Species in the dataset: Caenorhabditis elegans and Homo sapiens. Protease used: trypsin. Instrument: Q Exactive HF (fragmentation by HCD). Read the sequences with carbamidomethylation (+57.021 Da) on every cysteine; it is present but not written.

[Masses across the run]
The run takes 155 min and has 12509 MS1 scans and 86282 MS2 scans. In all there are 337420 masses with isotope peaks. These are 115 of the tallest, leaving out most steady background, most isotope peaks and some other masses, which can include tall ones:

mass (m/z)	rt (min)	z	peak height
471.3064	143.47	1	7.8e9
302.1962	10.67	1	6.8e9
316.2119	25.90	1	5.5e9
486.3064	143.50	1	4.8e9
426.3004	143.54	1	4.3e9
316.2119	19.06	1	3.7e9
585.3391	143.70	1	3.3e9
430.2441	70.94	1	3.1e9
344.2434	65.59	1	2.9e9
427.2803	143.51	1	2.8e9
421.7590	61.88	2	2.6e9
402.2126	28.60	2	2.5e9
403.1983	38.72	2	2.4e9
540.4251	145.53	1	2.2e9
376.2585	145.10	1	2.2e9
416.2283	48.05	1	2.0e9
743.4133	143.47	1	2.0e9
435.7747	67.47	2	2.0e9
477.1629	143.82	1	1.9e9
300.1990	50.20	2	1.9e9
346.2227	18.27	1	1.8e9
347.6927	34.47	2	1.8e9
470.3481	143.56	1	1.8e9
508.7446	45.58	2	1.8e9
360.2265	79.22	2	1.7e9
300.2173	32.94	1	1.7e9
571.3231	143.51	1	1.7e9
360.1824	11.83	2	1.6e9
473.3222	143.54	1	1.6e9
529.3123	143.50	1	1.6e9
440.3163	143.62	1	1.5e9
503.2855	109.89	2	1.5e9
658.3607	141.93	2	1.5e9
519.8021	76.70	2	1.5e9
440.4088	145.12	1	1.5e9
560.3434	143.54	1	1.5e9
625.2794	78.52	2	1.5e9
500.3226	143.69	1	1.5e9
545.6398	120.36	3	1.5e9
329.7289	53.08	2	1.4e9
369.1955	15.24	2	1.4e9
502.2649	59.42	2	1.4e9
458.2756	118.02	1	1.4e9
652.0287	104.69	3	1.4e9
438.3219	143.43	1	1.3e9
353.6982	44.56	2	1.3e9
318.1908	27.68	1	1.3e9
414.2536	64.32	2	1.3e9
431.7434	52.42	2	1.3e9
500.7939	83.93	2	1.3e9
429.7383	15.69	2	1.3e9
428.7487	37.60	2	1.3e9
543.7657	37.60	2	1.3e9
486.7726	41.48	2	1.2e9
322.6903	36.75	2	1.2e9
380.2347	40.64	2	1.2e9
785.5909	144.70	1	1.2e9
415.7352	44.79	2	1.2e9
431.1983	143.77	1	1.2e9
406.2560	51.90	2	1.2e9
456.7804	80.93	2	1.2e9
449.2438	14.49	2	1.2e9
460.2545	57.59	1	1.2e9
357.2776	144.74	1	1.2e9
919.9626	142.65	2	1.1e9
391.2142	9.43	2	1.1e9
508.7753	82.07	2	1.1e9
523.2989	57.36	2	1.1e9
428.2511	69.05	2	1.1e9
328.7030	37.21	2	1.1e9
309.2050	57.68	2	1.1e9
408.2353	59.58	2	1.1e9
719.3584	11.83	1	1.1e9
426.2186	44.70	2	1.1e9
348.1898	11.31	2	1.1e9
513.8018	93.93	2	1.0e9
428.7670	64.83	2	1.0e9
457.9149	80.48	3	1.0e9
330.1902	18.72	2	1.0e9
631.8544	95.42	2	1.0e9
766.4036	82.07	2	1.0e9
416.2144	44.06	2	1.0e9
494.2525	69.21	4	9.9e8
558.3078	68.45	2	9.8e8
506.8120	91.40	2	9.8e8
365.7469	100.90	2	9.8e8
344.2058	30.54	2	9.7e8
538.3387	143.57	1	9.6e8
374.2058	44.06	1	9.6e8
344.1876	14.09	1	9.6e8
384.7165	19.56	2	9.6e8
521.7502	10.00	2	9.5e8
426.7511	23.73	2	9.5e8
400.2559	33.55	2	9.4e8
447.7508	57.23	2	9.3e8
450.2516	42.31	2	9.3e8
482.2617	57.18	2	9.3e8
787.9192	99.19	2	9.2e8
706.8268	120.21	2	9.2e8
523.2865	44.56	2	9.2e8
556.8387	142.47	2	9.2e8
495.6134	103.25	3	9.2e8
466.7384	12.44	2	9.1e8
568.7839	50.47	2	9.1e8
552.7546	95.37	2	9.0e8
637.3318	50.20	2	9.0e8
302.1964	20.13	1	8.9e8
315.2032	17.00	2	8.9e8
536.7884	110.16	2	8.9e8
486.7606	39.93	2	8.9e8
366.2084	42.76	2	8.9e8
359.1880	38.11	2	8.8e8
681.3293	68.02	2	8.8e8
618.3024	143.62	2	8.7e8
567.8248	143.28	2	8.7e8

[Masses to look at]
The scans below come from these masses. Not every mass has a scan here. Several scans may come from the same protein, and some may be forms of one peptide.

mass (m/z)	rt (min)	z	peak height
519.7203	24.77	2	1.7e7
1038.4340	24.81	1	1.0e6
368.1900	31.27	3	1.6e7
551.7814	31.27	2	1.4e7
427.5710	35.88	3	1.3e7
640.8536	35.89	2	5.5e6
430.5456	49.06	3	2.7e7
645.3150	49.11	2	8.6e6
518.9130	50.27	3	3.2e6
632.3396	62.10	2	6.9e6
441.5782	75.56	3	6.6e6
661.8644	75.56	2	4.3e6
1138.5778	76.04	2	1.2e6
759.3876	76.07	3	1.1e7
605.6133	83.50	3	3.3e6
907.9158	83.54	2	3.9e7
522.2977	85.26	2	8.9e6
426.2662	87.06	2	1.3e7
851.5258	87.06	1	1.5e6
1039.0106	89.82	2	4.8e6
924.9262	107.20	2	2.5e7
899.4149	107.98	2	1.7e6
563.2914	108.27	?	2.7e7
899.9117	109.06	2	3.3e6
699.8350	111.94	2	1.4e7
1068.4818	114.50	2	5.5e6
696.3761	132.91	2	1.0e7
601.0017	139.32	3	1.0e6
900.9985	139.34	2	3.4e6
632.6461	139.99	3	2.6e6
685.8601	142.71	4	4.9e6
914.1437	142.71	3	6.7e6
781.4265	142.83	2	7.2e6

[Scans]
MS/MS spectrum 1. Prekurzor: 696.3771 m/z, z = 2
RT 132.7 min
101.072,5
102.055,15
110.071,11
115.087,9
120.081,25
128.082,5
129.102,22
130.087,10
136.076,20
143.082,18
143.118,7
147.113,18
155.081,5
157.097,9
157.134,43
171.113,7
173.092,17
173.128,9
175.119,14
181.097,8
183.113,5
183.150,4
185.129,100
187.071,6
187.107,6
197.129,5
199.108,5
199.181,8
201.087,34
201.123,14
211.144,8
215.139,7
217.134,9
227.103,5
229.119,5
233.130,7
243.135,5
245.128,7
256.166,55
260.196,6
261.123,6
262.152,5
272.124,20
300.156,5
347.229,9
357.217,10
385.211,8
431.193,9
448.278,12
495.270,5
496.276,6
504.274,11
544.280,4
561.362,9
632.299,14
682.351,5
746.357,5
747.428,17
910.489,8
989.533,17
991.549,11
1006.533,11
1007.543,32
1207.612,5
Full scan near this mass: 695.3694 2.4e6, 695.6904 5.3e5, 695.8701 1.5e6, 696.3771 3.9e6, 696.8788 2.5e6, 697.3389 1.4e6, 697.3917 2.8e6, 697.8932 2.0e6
Ranking:
1) LAAEP[Oxidation]FGELTSLK	0.55
Identified fragments:
b2: 185.129
b3: 256.166
a2: 157.134
internal-AE: 201.087
y9: 1007.543
imm. F: 120.081
y1-H2O: 129.102
internal-AAE: 272.124
internal-AA: 143.082
y1: 147.113
y9-H2O: 989.533
y7: 747.428
internal-AE-CO: 173.092
imm. E: 102.055
internal-SL: 201.123
y4: 448.278
y9²⁺: 504.274
y1-NH3: 130.087
internal-AA-CO: 115.087
y3: 347.229
internal-SL-CO: 173.128
y5: 561.362
b4: 385.211
internal-P[Oxidation]F-CO: 233.130
internal-LT: 215.139
y2: 260.196
internal-GE: 187.071
internal-P[Oxidation]F: 261.123
internal-LT-H2O: 197.129
y11: 1207.612
internal-GEL: 300.156
internal-SL-H2O: 183.113
internal-EL: 243.135
y9-H2O²⁺: 495.270

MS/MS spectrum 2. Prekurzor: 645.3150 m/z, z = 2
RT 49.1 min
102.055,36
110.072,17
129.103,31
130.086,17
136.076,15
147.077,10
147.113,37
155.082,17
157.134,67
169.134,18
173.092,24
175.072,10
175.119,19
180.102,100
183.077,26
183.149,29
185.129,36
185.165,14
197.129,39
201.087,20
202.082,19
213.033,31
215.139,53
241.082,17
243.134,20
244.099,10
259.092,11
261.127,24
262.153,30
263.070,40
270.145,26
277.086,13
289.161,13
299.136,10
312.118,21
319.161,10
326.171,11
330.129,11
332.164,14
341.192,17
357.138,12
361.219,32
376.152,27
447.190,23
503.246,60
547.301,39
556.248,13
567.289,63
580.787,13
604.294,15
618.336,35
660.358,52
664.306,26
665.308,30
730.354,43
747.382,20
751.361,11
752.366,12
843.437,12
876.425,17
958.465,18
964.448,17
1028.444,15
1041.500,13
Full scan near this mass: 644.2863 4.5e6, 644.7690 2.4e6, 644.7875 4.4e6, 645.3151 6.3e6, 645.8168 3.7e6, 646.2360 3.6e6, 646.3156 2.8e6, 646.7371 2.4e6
Ranking:
1) AIM[Oxidation]DIYPEGHK	0.99
Identified fragments:
a2: 157.134
y5: 567.289
y6: 730.354
y1: 147.113
b2: 185.129
imm. E: 102.055
y1-H2O: 129.103
internal-IM[Oxidation]D: 376.152
b4: 447.190
y8: 958.465
y1-NH3: 130.086
y3: 341.192
imm. H: 110.072
imm. Y: 136.076
b3: 332.164
y9-CH4SO: 1041.500
y7: 843.437
Likely also present: IM[Oxidation]EM[Oxidation]FTPSGDK/2 at m/z 644.29, with b2 261.127, y3 319.161, y5 503.246, y6 604.294, y7 751.361

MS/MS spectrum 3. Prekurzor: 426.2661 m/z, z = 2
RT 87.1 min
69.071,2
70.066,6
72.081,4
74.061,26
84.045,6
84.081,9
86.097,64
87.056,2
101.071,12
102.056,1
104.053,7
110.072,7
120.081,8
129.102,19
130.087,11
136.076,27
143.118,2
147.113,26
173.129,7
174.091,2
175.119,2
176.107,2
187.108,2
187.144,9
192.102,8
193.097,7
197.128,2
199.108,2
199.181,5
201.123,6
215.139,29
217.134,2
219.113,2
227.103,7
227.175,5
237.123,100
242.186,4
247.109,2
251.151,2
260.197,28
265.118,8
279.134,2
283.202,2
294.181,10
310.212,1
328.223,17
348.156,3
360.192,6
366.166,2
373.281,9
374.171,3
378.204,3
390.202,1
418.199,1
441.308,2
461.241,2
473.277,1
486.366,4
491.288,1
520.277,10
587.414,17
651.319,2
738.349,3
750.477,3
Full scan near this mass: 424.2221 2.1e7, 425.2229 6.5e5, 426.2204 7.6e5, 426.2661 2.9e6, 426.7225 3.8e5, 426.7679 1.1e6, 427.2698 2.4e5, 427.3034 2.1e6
Ranking:
1) TYTLILK	0.99
Identified fragments:
a2: 237.123
imm. L/I: 86.097
internal-TL: 215.139
y2: 260.197
imm. Y: 136.076
y1: 147.113
a1: 74.061
y1-H2O: 129.102
y5: 587.414
internal-TLI: 328.223
y1-NH3: 130.087
y3: 373.281
imm. K-NH3: 84.081
internal-TL-CO: 187.144
b2: 265.118
internal-YTL-H2O: 360.192
internal-LI-CO: 199.181
internal-LI: 227.175
y2-H2O: 242.186
y4: 486.366
y6: 750.477
internal-YTL: 378.204
b3-H2O: 348.156
b2-H2O: 247.109
internal-TL-H2O: 197.128
b4-H2O: 461.241
b3: 366.166
internal-TLIL: 441.308
internal-TLI-H2O: 310.212
internal-YTLI: 491.288

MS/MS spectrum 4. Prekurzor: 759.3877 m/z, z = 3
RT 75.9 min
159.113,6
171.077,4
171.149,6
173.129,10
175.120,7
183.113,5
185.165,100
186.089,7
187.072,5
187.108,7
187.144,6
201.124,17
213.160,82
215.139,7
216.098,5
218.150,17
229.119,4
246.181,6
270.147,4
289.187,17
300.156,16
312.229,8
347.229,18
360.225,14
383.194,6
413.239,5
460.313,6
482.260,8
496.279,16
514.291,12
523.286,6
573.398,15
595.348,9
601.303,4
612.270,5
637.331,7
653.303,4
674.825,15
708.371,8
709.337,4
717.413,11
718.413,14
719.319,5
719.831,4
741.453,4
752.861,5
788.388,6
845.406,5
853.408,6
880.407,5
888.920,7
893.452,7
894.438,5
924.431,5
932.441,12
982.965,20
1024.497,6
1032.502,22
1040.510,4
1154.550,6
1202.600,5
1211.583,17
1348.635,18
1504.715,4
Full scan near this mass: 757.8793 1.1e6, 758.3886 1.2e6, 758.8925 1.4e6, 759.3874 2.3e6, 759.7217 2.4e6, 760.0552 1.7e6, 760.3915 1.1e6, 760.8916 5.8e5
Ranking:
1) IVVTSSNAGVHGNFGQANYAAAK	0.99
Identified fragments:
a2: 185.165
b2: 213.160
y21²⁺: 1032.502
y20²⁺: 982.965
y13: 1348.635
y3: 289.187
y2-NH3: 201.124
y12: 1211.583
y2: 218.150
y13²⁺: 674.825
y4: 360.225
y19²⁺: 932.441
b3: 312.229
y7: 708.371
y18²⁺: 888.920
y9: 893.452
y6: 637.331
internal-NA: 186.089
y16²⁺: 788.388
y5: 523.286
y11: 1154.550
y15²⁺: 752.861
y18-NH3²⁺: 880.407
y17²⁺: 845.406
y10: 1040.510
y15: 1504.715

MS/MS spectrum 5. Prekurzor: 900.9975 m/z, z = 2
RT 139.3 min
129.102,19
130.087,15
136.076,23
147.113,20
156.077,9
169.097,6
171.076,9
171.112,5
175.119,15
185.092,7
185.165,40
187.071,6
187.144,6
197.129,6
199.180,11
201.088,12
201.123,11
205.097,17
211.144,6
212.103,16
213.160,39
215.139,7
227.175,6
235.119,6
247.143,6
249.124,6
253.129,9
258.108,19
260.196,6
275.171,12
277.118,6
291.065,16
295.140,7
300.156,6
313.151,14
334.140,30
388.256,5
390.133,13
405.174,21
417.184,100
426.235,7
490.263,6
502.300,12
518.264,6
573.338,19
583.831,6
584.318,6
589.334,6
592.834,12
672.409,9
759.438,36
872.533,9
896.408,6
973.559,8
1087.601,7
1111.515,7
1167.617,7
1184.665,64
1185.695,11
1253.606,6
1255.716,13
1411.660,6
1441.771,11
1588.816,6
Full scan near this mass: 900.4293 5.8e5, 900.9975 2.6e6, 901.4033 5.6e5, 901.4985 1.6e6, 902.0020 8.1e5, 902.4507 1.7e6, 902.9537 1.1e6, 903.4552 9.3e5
Ranking:
1) LVFGEAPNTISVANLGAK	0.99
Identified fragments:
y12: 1184.665
a2: 185.165
b2: 213.160
y8: 759.438
internal-FGE: 334.140
internal-FGEA: 405.174
y1: 147.113
internal-GEA: 258.108
y6: 573.338
y1-H2O: 129.102
internal-FG: 205.097
internal-PN: 212.103
y1-NH3: 130.087
internal-PNT: 313.151
y13: 1255.716
internal-EA: 201.088
y3: 275.171
y5: 502.300
y12²⁺: 592.834
y15: 1441.771
y2-NH3: 201.123
y9: 872.533
y7: 672.409
y10: 973.559
y12-NH3: 1167.617
internal-PNTI: 426.235
internal-TI: 215.139
internal-PNT-H2O: 295.140
y11: 1087.601
internal-VF: 247.143
y12-NH3²⁺: 584.318
internal-TI-CO: 187.144
internal-AP: 169.097
y16: 1588.816
internal-TI-H2O: 197.129
internal-GE: 187.071
y12-H2O²⁺: 583.831
y4: 388.256
internal-VA: 171.112

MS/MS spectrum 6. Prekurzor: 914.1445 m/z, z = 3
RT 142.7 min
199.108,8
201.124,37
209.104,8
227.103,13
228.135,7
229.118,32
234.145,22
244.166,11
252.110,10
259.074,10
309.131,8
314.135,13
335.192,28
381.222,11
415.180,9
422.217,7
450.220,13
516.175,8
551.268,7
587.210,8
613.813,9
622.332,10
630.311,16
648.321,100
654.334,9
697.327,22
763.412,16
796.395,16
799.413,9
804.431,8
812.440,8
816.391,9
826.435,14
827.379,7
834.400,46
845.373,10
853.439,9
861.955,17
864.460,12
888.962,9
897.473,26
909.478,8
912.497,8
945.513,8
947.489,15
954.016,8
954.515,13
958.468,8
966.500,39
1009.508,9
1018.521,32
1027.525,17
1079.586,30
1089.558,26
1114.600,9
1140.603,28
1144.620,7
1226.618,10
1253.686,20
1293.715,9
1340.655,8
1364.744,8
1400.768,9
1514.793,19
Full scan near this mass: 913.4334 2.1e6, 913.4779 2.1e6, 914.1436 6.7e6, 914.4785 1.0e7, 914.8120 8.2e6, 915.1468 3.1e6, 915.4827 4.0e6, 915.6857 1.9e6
Ranking:
1) DLIGNHLTYLLFNHAAIWPTDTSK	0.99
Identified fragments:
y6: 648.321
y7: 834.400
a2: 201.124
b2: 229.118
y9: 1018.521
y3: 335.192
b10: 1140.603
y10: 1089.558
b16²⁺: 897.473
y2: 234.145
b11: 1253.686
b13: 1514.793
b9: 1027.525
b15²⁺: 861.955
b7: 763.412
y6-H2O: 630.311
y8: 947.489
b14²⁺: 826.435
b17²⁺+i: 954.515
internal-PTD: 314.135
y4: 450.220
b8: 864.460
y11: 1226.618
internal-NH: 252.110
internal-PTDT: 415.180
b12: 1400.768
y11²⁺: 613.813
b9-H2O: 1009.508
y7-H2O: 816.391
b16-NH3²⁺: 888.962
b15-NH3²⁺: 853.439
internal-GNH: 309.131
b17²⁺: 954.016
internal-PT: 199.108
y12: 1340.655
internal-HA: 209.104
internal-IGNH: 422.217
y5: 551.268

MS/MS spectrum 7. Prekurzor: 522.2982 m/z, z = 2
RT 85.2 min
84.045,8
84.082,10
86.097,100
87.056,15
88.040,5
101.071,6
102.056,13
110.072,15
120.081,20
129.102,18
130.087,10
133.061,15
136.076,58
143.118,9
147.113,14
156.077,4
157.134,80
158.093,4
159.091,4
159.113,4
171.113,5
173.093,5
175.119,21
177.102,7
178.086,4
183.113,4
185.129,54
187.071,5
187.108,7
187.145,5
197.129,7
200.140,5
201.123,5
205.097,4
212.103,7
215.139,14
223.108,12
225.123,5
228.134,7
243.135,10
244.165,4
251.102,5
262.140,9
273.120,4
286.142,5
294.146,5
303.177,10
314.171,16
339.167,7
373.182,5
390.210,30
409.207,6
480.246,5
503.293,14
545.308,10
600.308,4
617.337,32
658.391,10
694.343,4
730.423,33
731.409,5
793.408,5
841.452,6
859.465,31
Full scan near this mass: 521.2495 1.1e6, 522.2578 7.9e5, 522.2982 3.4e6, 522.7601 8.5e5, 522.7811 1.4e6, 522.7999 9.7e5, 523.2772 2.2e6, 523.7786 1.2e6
Ranking:
1) ALELNISGAR	0.99
Identified fragments:
imm. L/I: 86.097
a2: 157.134
b2: 185.129
y7: 730.423
y6: 617.337
y8: 859.465
y4: 390.210
y1: 175.119
b3: 314.171
imm. N: 87.056
y5: 503.293
internal-LE-CO: 215.139
imm. E: 102.056
y3: 303.177
internal-LE: 243.135
imm. E-H2O: 84.045
internal-LN: 228.134
y8-H2O: 841.452
internal-IS: 201.123
internal-LN-CO: 200.140
y4-NH3: 373.182
internal-LE-H2O: 225.123
y6-NH3: 600.308
internal-IS-H2O: 183.113
y1-NH3: 158.093

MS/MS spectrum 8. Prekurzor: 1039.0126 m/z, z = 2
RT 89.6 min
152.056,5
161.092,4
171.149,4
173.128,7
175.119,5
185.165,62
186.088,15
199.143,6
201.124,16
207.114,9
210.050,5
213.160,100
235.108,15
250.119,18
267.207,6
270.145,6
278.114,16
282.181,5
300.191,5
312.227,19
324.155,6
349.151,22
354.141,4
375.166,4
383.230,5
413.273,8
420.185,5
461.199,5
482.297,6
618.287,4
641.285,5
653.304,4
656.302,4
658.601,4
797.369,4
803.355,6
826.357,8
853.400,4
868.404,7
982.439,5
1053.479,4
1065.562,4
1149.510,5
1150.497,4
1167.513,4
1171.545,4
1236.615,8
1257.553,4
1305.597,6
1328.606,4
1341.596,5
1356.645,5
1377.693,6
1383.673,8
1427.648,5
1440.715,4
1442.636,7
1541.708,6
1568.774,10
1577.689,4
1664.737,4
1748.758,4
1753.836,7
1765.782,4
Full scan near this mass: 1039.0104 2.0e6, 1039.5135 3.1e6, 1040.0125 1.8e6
Relative to scan 4, this peptide measures about 199.13 Da lighter. Recurring here: that scan's b2 and b3. Moved by the same mass, divided by the ion's charge: scan 4's y4 to 161.092 (y2 here), y5 to 324.155 (y3 here), y13 to 1149.510 (y11 here), y15 to 1305.597 (y13 here), y15²⁺ to 653.304 (y13²⁺ here).
Ranking:
1) IVVTSSNAGVHGNFGQANYAA	0.99
Identified fragments:
b2: 213.160
a2: 185.165
internal-ANY: 349.151
b3: 312.227
internal-NY-CO: 250.119
internal-VT: 201.124
internal-NY: 278.114
internal-YA: 235.108
internal-NA: 186.088
b16: 1568.774
internal-YA-CO: 207.114
b4: 413.273
b13: 1236.615
b18: 1753.836
internal-VT-CO: 173.128
y3: 324.155
y13: 1305.597
b5-H2O: 482.297
internal-VV: 199.143
y11: 1149.510
internal-VVT: 300.191
y4-H2O: 420.185
internal-VVT-H2O: 282.181
y16: 1577.689
b11: 1065.562
b15: 1440.715
y18: 1765.782
internal-VV-CO: 171.149
y2: 161.092
y17: 1664.737
y18-NH3: 1748.758
y13²⁺: 653.304

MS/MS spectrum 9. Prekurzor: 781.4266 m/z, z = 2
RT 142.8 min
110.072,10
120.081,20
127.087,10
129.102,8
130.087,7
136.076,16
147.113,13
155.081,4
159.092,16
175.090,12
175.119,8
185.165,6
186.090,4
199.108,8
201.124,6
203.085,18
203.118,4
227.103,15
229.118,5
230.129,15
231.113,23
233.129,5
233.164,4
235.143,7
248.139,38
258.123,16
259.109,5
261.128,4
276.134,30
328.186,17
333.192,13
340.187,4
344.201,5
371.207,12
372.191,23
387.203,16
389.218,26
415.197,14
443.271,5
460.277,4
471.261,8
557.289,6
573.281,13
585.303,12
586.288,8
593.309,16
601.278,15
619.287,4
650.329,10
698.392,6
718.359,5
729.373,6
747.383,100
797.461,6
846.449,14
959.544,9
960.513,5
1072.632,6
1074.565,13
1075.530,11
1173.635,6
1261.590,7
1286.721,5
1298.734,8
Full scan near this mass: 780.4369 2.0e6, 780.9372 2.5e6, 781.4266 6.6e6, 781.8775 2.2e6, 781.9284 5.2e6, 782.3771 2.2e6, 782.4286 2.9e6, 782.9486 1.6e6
Ranking:
1) QFLVDIVPGPYWK	0.99
Identified fragments:
y6: 747.383
a2: 248.139
b2: 276.134
b3: 389.218
b3-NH3: 372.191
imm. F: 120.081
internal-LVD: 328.186
b2-H2O: 258.123
y4: 593.309
imm. W: 159.092
imm. Y: 136.076
internal-PGPYW: 601.278
internal-PGPY: 415.197
y7: 846.449
y2: 333.192
y1: 147.113
y9: 1074.565
b3-H2O: 371.207
b5-H2O: 585.303
y5: 650.329
internal-PG-CO: 127.087
y8: 959.544
y1-H2O: 129.102
b5-NH3: 586.288
b4-NH3: 471.261
y1-NH3: 130.087
internal-DI-CO: 201.124
y10: 1173.635
b6-H2O: 698.392
b7-H2O: 797.461
internal-DI: 229.118
b2-NH3: 259.109
y11: 1286.721
internal-PG: 155.081

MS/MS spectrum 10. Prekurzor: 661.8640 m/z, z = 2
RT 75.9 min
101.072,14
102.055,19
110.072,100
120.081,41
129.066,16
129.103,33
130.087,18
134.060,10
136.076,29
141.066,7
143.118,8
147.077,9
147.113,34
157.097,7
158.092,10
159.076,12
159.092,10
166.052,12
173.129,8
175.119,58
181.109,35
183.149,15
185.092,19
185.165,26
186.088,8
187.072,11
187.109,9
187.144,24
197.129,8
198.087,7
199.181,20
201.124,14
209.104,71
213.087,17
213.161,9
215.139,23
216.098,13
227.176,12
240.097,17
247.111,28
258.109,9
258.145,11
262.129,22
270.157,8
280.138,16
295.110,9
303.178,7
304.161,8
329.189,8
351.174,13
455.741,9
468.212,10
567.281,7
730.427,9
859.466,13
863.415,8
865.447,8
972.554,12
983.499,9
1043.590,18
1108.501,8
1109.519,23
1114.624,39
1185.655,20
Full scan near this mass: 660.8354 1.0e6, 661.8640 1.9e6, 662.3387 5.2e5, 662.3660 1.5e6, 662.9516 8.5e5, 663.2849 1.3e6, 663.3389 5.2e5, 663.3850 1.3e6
Compared with scan 7, the neutral mass is about 279.13 Da heavier. Recurring here: scan 7's y1, y3, y7 and y8.
Ranking:
1) HAAALELNISGAR	0.99
Identified fragments:
imm. H: 110.072
b2: 209.104
y1: 175.119
y11: 1114.624
a2: 181.109
b3-H2O: 262.129
y12: 1185.655
imm. E: 102.055
y10: 1043.590
b3: 280.138
y8: 859.466
internal-SGA: 216.098
b4: 351.174
y9: 972.554
internal-ISG: 258.145
y1-NH3: 158.092
y7: 730.427
y3: 303.178
internal-SGA-H2O: 198.087

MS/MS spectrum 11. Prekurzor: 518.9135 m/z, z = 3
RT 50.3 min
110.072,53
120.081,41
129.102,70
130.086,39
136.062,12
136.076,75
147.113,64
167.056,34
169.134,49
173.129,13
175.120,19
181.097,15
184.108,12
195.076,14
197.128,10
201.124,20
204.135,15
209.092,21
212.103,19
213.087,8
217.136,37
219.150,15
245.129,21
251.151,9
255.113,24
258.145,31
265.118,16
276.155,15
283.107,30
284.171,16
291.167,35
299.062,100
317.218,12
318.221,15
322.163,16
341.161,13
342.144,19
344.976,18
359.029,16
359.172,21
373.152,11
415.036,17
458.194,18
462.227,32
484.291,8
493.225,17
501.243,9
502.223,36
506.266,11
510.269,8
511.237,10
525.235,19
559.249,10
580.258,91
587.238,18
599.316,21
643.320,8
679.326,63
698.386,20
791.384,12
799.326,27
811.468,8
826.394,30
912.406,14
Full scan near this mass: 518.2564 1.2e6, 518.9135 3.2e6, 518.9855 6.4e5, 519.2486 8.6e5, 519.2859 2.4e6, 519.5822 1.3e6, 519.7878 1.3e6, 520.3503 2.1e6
Ranking:
1) RDGEEPDLHMVEK	0.99
Identified fragments:
y1-H2O: 129.102
y1: 147.113
imm. H: 110.072
y1-NH3: 130.086
y2-H2O: 258.145
b7: 799.326
b2-NH3: 255.113
b9²⁺: 525.235
b4: 458.194
b5: 587.238
y5²⁺: 322.163
y2: 276.155
b8: 912.406
y4: 506.266
a5: 559.249
y5: 643.320

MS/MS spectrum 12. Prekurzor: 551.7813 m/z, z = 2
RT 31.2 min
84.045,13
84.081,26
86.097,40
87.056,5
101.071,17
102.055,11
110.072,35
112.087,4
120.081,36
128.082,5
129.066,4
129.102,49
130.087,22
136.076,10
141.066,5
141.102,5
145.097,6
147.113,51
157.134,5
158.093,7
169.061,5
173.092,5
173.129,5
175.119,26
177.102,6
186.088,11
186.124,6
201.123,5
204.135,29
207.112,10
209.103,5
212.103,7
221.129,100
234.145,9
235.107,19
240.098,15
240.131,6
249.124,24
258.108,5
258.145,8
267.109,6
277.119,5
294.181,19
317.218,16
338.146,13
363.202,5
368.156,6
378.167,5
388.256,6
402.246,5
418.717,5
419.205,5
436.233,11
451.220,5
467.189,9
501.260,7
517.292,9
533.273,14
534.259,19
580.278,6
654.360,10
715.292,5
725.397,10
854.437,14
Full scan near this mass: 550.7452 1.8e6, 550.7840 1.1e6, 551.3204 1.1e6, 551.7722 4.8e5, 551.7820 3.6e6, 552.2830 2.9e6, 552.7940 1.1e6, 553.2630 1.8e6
Ranking:
1) TFEAHELQK	0.99
Identified fragments:
a2: 221.129
y1: 147.113
y1-H2O: 129.102
imm. L/I: 86.097
imm. F: 120.081
imm. H: 110.072
imm. K-NH3: 84.081
b2: 249.124
y1-NH3: 130.087
imm. Q: 101.071
y7: 854.437
imm. E-H2O: 84.045
internal-EAH: 338.146
imm. E: 102.055
y6: 725.397
y5: 654.360
y4: 517.292
internal-EAHE: 467.189
y2-NH3: 258.145
y8²⁺: 501.260
y3: 388.256
internal-HE: 267.109
b6: 715.292
y6²⁺: 363.202
internal-FE: 277.119
y7-NH3²⁺: 419.205
b3: 378.167
y7-H2O²⁺: 418.717
internal-AH: 209.103

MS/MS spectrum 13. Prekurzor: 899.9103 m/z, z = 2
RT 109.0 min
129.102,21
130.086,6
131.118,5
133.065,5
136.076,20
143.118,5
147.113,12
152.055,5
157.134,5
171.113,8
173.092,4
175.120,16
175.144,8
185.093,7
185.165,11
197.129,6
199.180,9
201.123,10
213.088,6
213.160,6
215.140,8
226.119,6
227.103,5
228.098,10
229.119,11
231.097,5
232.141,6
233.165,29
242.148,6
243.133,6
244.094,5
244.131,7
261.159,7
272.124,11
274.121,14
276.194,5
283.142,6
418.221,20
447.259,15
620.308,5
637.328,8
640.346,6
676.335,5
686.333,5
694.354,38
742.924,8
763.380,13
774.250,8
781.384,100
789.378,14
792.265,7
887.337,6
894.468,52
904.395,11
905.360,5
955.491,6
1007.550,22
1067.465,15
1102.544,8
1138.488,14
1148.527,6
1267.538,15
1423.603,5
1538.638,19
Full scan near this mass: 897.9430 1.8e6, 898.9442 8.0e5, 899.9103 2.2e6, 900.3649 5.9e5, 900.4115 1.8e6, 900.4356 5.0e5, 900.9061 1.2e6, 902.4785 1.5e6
Ranking:
1) FIN[Deamidated]GVEAYDQQDWGR	0.98
Identified fragments:
a2: 233.165
imm. Y: 136.076
y3: 418.221
y13: 1538.638
y1: 175.120
y8: 1067.465
y10: 1267.538
b10: 1138.488
y6: 789.378
y7: 904.395
internal-N[Deamidated]GV: 272.124
b2: 261.159
y2: 232.141
y12: 1423.603

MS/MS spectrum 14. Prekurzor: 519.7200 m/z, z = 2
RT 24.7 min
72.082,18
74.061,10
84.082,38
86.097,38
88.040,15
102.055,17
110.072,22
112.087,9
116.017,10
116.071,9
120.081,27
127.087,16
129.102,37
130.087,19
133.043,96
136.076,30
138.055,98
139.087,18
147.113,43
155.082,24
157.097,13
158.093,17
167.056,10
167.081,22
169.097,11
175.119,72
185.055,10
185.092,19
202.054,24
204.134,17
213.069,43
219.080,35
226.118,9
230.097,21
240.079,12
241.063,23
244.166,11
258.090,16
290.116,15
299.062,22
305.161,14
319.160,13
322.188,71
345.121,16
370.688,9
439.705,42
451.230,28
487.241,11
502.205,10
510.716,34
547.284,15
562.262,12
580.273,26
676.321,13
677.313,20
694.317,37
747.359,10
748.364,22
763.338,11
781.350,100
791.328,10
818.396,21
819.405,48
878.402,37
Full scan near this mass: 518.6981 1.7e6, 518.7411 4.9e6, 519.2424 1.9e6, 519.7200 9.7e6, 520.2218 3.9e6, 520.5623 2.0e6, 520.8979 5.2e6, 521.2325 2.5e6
Ranking:
1) CPSNEEFR	0.99
Identified fragments:
y6: 781.350
a1: 133.043
y1: 175.119
y2: 322.188
y7²⁺: 439.705
y5: 694.317
y7: 878.402
parent-H2O²⁺: 510.716
y3: 451.230
imm. F: 120.081
y4: 580.273
internal-PS-H2O: 167.081
a2: 230.097
internal-PS: 185.092
imm. E: 102.055
y1-NH3: 158.093
b2: 258.090
b3: 345.121
y2-NH3: 305.161
internal-PS-CO: 157.097
y4-H2O: 562.262
b2-H2O: 240.079
y6-H2O: 763.338
imm. R-NH3: 112.087

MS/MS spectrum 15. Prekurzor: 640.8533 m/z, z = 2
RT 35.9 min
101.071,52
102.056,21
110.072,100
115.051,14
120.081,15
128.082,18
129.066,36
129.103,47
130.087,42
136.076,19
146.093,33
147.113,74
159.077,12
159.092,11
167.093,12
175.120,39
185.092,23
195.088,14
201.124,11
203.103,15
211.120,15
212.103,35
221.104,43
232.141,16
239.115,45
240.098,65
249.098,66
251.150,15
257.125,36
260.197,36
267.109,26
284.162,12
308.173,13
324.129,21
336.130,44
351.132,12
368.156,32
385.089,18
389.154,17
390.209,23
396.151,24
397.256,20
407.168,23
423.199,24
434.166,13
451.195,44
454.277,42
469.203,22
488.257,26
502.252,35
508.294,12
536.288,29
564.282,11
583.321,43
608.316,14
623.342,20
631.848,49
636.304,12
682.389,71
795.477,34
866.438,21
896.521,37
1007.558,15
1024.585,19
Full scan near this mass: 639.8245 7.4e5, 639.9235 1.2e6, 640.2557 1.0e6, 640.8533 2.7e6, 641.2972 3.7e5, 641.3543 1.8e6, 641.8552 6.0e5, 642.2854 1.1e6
Ranking:
1) QQQTIVEGHIK	0.99
Identified fragments:
imm. H: 110.072
y1: 147.113
y6: 682.389
b2-NH3: 240.098
a1: 101.071
parent-H2O²⁺: 631.848
y1-H2O: 129.103
b2-H2O: 239.115
y5: 583.321
y4: 454.277
y1-NH3: 130.087
y8: 896.521
b2: 257.125
y2: 260.197
b9-H2O²⁺: 502.252
y7: 795.477
b3-NH3: 368.156
internal-VEGH: 423.199
b4-NH3: 469.203
internal-EGH: 324.129
imm. E: 102.056
b8-H2O: 866.438
y3: 397.256
y9: 1024.585
y9-NH3: 1007.558
internal-HI: 251.150
internal-GH: 195.088
internal-GHI: 308.173
internal-GH-CO: 167.093

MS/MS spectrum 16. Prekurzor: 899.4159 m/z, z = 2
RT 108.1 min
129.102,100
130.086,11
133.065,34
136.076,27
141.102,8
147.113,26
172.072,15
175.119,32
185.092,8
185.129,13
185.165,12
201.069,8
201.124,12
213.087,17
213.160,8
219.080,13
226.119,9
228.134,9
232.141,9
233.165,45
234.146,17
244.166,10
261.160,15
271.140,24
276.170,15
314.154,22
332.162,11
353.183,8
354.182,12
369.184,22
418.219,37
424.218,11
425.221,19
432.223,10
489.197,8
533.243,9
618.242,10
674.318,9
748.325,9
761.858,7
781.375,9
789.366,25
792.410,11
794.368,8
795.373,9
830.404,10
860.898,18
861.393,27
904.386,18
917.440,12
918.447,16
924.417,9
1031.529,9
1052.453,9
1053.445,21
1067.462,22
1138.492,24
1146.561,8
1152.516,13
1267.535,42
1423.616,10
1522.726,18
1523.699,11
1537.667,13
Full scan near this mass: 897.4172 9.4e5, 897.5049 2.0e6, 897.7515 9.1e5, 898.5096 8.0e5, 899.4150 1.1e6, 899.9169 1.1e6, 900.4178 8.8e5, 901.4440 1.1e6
Compared with scan 13, the neutral mass is about 0.99 Da lighter. Shared peaks include that scan's y1, y2, y3, y6, y7, y8, y10 and y12. Shifted by that mass: that scan's y13 to 1537.667.
Ranking:
1) FINGVEAYDQQDWGR	0.99
Identified fragments:
a2: 233.165
y10: 1267.535
y3: 418.219
y1: 175.119
imm. Y: 136.076
y6: 789.366
internal-NGV: 271.140
y9: 1138.492
y8: 1067.462
y7: 904.386
b2: 261.160
y13: 1537.667
y12: 1423.616
b4: 432.223
y4: 533.243
y2: 232.141

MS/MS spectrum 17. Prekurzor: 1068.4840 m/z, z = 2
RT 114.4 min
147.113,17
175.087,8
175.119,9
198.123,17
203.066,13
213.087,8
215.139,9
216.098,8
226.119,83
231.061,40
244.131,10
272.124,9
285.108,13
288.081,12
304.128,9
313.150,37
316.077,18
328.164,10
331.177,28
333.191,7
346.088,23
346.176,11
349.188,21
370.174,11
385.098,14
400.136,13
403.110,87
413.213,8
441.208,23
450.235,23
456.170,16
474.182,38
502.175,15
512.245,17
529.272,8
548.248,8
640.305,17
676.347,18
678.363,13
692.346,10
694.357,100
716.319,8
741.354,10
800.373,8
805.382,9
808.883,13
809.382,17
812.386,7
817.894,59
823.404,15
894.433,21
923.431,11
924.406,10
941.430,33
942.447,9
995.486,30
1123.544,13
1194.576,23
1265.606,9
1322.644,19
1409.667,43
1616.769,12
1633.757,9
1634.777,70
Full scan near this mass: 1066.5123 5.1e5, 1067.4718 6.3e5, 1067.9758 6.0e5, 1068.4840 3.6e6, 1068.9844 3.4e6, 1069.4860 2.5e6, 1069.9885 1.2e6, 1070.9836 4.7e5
Ranking: unassigned

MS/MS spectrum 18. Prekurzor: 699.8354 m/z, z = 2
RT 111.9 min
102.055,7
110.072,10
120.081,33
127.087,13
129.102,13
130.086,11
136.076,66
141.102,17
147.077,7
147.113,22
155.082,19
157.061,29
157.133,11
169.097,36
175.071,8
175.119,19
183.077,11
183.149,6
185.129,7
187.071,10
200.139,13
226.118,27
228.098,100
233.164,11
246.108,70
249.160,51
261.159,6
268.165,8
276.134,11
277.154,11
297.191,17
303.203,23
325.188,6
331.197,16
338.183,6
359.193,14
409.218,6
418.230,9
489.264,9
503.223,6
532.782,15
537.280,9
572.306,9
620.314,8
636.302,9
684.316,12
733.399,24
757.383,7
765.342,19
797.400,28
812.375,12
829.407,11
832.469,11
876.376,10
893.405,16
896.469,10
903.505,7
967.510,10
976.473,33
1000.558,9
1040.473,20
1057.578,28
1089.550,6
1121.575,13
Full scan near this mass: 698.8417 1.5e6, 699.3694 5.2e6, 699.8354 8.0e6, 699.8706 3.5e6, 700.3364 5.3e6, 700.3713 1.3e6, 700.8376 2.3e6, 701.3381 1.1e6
Ranking:
1) SSALFQEM[Oxidation]ADGVK	0.99
Identified fragments:
b3-H2O: 228.098
b3: 246.108
imm. F: 120.081
y9-CH4SO: 976.473
b2-H2O: 157.061
y3: 303.203
y1: 147.113
y9: 1040.473
y7: 765.342
y8: 893.405
a4: 331.197
b4: 359.193
y1-H2O: 129.102
y8-CH4SO: 829.407
y1-NH3: 130.086
y8-NH3: 876.376
y6-CH4SO: 572.306
y5: 489.264
y6: 636.302
y4: 418.230
b2: 175.071
imm. E: 102.055
a2: 147.077
y10-CH4SO: 1089.550
Likely also present: YLGPAVLM[Oxidation]QAYR/2 at m/z 699.37, with y1 175.119, b2 277.154, y2 338.183, y3 409.218, y4 537.280, y5 684.316, y6 797.400, y7 896.469, y10 1121.575

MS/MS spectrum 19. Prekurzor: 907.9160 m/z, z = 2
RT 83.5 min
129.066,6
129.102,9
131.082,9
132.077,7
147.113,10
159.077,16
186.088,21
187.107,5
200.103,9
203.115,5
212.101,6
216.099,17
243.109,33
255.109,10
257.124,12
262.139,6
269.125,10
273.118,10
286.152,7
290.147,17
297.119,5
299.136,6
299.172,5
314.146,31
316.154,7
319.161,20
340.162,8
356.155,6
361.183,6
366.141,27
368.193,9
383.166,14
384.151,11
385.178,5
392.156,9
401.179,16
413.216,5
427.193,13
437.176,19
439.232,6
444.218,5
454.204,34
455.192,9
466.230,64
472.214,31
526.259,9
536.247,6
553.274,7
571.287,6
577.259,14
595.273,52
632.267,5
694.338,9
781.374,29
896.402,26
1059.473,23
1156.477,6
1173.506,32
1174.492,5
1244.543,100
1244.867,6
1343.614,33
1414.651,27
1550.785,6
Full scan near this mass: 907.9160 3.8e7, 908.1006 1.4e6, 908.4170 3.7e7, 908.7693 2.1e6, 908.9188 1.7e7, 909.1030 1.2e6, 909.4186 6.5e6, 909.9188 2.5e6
Ranking:
1) SAGGQAVANYDSVEFGDK	0.99
Identified fragments:
y11: 1244.543
y4: 466.230
y5: 595.273
b6-H2O: 454.204
internal-GGQ: 243.109
y12: 1343.614
y10: 1173.506
internal-AGGQ: 314.146
b6: 472.214
y7: 781.374
y13: 1414.651
y8: 896.402
y9: 1059.473
internal-GQ: 186.088
y3: 319.161
b3: 216.099
b5: 401.179
b2: 159.077
b5-H2O: 383.166
y5-H2O: 577.259
internal-GQA: 257.124
b5-NH3: 384.151
b4-H2O: 255.109
b4: 273.118
y1: 147.113
b6-NH3: 455.192
y6: 694.338
a2: 131.082
y1-H2O: 129.102
internal-QA: 200.103
b7-H2O: 553.274
y2: 262.139
internal-AG: 129.066
b7: 571.287
y10-NH3: 1156.477
internal-QAV: 299.172
internal-SV: 187.107
a6: 444.218

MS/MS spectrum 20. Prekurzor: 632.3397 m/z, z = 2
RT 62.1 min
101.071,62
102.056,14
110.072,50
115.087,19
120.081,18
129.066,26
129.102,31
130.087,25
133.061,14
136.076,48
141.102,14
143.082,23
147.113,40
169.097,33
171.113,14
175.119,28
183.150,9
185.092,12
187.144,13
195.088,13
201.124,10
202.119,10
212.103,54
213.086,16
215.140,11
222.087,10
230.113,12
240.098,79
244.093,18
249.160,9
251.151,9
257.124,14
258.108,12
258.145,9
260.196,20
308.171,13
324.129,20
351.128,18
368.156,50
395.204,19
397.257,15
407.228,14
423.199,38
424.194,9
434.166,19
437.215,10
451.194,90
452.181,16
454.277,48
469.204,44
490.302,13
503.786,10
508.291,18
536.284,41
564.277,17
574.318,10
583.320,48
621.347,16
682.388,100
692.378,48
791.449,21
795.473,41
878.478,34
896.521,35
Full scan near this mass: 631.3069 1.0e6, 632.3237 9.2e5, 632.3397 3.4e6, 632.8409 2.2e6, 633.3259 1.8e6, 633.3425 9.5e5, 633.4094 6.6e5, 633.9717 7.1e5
Relative to scan 15, this peptide measures about 17.03 Da lighter. The peaks in common include that scan's y1, y2, y3, y4, y5, y6, y7 and y8. Shifted by that mass: that scan's b2 to 240.098.
Ranking:
1) [Gln->pyro-Glu]-QQQTIVEGHIK	0.99
Identified fragments:
y6: 682.388
b4-H2O: 451.194
b2: 240.098
imm. Q: 101.071
a2: 212.103
b3: 368.156
imm. H: 110.072
y5: 583.320
y4: 454.277
b4: 469.204
y7: 795.473
y1: 147.113
internal-VEGH: 423.199
y8: 896.521
y1-H2O: 129.102
y1-NH3: 130.087
internal-EGH: 324.129
y2: 260.196
b3-NH3: 351.128
b5-H2O: 564.277
b4-NH3: 452.181
y3: 397.257
imm. E: 102.056
internal-QQ: 257.124
internal-TI-CO: 187.144
internal-GH: 195.088
internal-GHI: 308.171
internal-QT: 230.113
internal-TI: 215.140
b2-H2O: 222.087
internal-EGHI: 437.215
internal-QT-CO: 202.119
y9-H2O²⁺: 503.786
internal-HI: 251.151

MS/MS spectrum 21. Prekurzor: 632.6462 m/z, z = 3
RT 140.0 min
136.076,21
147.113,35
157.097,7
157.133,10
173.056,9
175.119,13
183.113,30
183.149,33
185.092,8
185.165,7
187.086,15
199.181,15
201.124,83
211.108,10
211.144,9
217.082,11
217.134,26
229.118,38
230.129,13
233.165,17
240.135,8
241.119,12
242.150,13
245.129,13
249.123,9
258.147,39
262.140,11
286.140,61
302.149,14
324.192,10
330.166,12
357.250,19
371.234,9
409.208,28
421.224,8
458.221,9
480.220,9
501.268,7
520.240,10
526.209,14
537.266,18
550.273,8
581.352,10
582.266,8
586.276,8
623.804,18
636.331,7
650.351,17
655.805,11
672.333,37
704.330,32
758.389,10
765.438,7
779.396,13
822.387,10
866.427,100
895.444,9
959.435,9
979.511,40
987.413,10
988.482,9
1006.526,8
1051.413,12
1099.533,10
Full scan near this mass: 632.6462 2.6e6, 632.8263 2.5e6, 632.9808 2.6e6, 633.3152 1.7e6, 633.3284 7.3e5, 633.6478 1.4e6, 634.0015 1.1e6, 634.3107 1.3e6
Ranking:
1) EVLFPFGFHCTGM[Oxidation]PIK	0.99
Identified fragments:
a2: 201.124
b2: 229.118
y12-CH4SO²⁺: 672.333
y1: 147.113
y12²⁺: 704.330
y3: 357.250
y11-CH4SO²⁺: 623.804
internal-PFG: 302.149
y11²⁺: 655.805
b3-H2O: 324.192
b2-H2O: 211.108
y10-CH4SO: 1099.533
y7: 822.387
y7-CH4SO: 758.389
y8²⁺: 480.220
y8: 959.435
y8-CH4SO: 895.444
y10²⁺: 582.266
internal-PFGFH: 586.276
y10-CH4SO²⁺: 550.273

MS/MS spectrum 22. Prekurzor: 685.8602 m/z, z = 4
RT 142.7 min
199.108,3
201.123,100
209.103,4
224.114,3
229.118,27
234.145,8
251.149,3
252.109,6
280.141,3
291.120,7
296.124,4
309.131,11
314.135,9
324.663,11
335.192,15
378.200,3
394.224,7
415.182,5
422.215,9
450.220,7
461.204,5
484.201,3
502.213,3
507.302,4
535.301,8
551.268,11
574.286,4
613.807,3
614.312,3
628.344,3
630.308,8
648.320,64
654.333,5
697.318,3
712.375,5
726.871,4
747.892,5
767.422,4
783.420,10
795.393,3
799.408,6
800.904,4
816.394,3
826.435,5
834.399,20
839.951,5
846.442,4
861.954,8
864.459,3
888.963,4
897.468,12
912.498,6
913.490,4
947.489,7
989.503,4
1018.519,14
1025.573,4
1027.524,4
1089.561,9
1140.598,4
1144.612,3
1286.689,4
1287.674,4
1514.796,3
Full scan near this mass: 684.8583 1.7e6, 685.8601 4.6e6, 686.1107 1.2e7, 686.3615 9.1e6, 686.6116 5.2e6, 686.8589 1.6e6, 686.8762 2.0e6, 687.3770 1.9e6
The same neutral mass as scan 6, in a different charge state and at about the same time. Shared peaks include that scan's y4, y5, y6, y7, y8, y9, y10 and y11²⁺.
Ranking:
1) DLIGNHLTYLLFNHAAIWPTDTSK	0.99
Identified fragments:
a2: 201.123
y6: 648.320
b2: 229.118
y7: 834.399
y3: 335.192
y9: 1018.519
b16²⁺: 897.468
internal-GNH: 309.131
y5: 551.268
y6²⁺: 324.663
internal-IGNH: 422.215
internal-PTD: 314.135
y10: 1089.561
y6-H2O: 630.308
y2: 234.145
b15²⁺: 861.954
y4: 450.220
y8: 947.489
internal-NH: 252.109
b14²⁺: 826.435
internal-PTDT: 415.182
internal-PTD-H2O: 296.124
y14²⁺: 800.904
internal-HA: 209.103
b10: 1140.598
b9: 1027.524
y17²⁺: 989.503
b16-NH3²⁺: 888.963
b8-H2O: 846.442
b13: 1514.796
y7-H2O: 816.394
internal-PTDTS: 502.213
b8: 864.459
internal-HL: 251.149
internal-PT: 199.108
y11²⁺+i: 614.312
internal-HAA: 280.141
internal-LTY: 378.200
internal-NH-CO: 224.114
y11²⁺: 613.807

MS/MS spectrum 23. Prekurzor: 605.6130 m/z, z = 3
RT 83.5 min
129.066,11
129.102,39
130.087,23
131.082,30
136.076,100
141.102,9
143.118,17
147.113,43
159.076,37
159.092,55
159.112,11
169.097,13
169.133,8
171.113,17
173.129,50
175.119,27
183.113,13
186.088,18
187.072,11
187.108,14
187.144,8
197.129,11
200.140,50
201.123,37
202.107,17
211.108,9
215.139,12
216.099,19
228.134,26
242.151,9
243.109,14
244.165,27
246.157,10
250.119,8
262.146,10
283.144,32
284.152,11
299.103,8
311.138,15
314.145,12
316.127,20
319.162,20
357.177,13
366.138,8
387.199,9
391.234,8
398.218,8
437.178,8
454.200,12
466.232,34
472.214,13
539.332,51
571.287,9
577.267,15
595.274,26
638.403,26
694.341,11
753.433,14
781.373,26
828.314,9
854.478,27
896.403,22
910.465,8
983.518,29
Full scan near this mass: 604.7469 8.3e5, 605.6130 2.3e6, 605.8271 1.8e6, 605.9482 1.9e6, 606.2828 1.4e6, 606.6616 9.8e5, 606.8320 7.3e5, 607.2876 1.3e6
The same neutral mass as scan 19, at another charge and at about the same time. Recurring here: that scan's b7, y1, y3, y4, y5, y6, y7 and y8.
Ranking:
1) SAGGQAVANYDSVEFGDK	0.99
Identified fragments:
imm. Y: 136.076
y1: 147.113
y1-H2O: 129.102
b2: 159.076
y4: 466.232
a2: 131.082
y5: 595.274
y7: 781.373
y1-NH3: 130.087
y8: 896.403
y3: 319.162
b3: 216.099
internal-AGG: 186.088
y5-H2O: 577.267
internal-GGQ: 243.109
b6: 472.214
b6-H2O: 454.200
internal-AGGQ: 314.145
y6: 694.341
internal-AVA: 242.151
b7: 571.287

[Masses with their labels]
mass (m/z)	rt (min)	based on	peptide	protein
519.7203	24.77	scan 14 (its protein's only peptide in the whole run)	CPSNEEFR	C10G8.4 (rests on one peptide)
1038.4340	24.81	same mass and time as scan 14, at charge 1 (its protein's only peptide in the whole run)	CPSNEEFR	C10G8.4 (rests on one peptide)
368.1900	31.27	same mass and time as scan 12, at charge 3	TFEAHELQK	egl-4
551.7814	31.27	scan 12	TFEAHELQK	egl-4
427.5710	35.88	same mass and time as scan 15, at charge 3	QQQTIVEGHIK	egl-4
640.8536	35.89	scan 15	QQQTIVEGHIK	egl-4
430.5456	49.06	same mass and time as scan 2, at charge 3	AIM[Oxidation]DIYPEGHK	nduv-2
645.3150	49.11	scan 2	AIM[Oxidation]DIYPEGHK	nduv-2
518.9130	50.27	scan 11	RDGEEPDLHMVEK	cct-6
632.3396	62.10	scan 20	[Gln->pyro-Glu]-QQQTIVEGHIK	egl-4
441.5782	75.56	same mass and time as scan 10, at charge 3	HAAALELNISGAR	cct-6
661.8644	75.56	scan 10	HAAALELNISGAR	cct-6
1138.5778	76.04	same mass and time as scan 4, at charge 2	IVVTSSNAGVHGNFGQANYAAAK	dhs-28
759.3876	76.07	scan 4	IVVTSSNAGVHGNFGQANYAAAK	dhs-28
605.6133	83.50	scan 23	SAGGQAVANYDSVEFGDK	dhs-28
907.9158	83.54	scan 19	SAGGQAVANYDSVEFGDK	dhs-28
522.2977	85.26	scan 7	ALELNISGAR	cct-6
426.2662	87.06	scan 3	TYTLILK	egl-4
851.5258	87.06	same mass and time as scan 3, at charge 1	TYTLILK	egl-4
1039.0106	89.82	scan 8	IVVTSSNAGVHGNFGQANYAA	dhs-28
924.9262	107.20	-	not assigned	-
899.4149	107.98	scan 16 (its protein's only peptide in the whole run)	FINGVEAYDQQDWGR	Leprecan-like alpha-helical domain-containing protein (Q9NA33) (rests on one peptide)
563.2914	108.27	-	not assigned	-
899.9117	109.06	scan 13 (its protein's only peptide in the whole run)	FIN[Deamidated]GVEAYDQQDWGR	Leprecan-like alpha-helical domain-containing protein (Q9NA33) (rests on one peptide)
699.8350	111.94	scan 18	SSALFQEM[Oxidation]ADGVK	dhs-28
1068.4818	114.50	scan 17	not assigned	-
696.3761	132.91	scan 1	LAAEP[Oxidation]FGELTSLK (uncertain)	nduv-2, if the peptide is right
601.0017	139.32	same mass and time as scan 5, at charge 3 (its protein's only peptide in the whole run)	LVFGEAPNTISVANLGAK	Protein-tyrosine phosphatase (O01555) (rests on one peptide)
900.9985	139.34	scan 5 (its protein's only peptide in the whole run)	LVFGEAPNTISVANLGAK	Protein-tyrosine phosphatase (O01555) (rests on one peptide)
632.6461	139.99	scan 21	EVLFPFGFHCTGM[Oxidation]PIK	lars-1
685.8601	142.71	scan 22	DLIGNHLTYLLFNHAAIWPTDTSK	lars-1
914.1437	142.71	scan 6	DLIGNHLTYLLFNHAAIWPTDTSK	lars-1
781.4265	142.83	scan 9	QFLVDIVPGPYWK	Strictosidine synthase conserved region domain-containing protein (O62265)

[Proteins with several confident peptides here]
- Scans 3, 12, 15 and 20: 3 peptides of cGMP-dependent protein kinase egl-4 (egl-4, O76360). These scans cover residues 59-67, 85-95 and 675-681 of its 780 residues.
- Scans 4, 8, 18, 19 and 23: 4 peptides of SCP2 domain-containing protein (dhs-28, Q21481). These scans cover residues 62-79, 144-166 and 321-333 of its 436 residues.
- Scans 6, 21 and 22: 2 peptides of Leucine--tRNA ligase (lars-1, Q09996). These scans cover residues 80-95 and 678-701 of its 1186 residues.
- Scans 7, 10 and 11: 3 peptides of T-complex protein 1 subunit zeta (cct-6, P46550). These scans cover residues 16-28 and 181-193 of its 539 residues.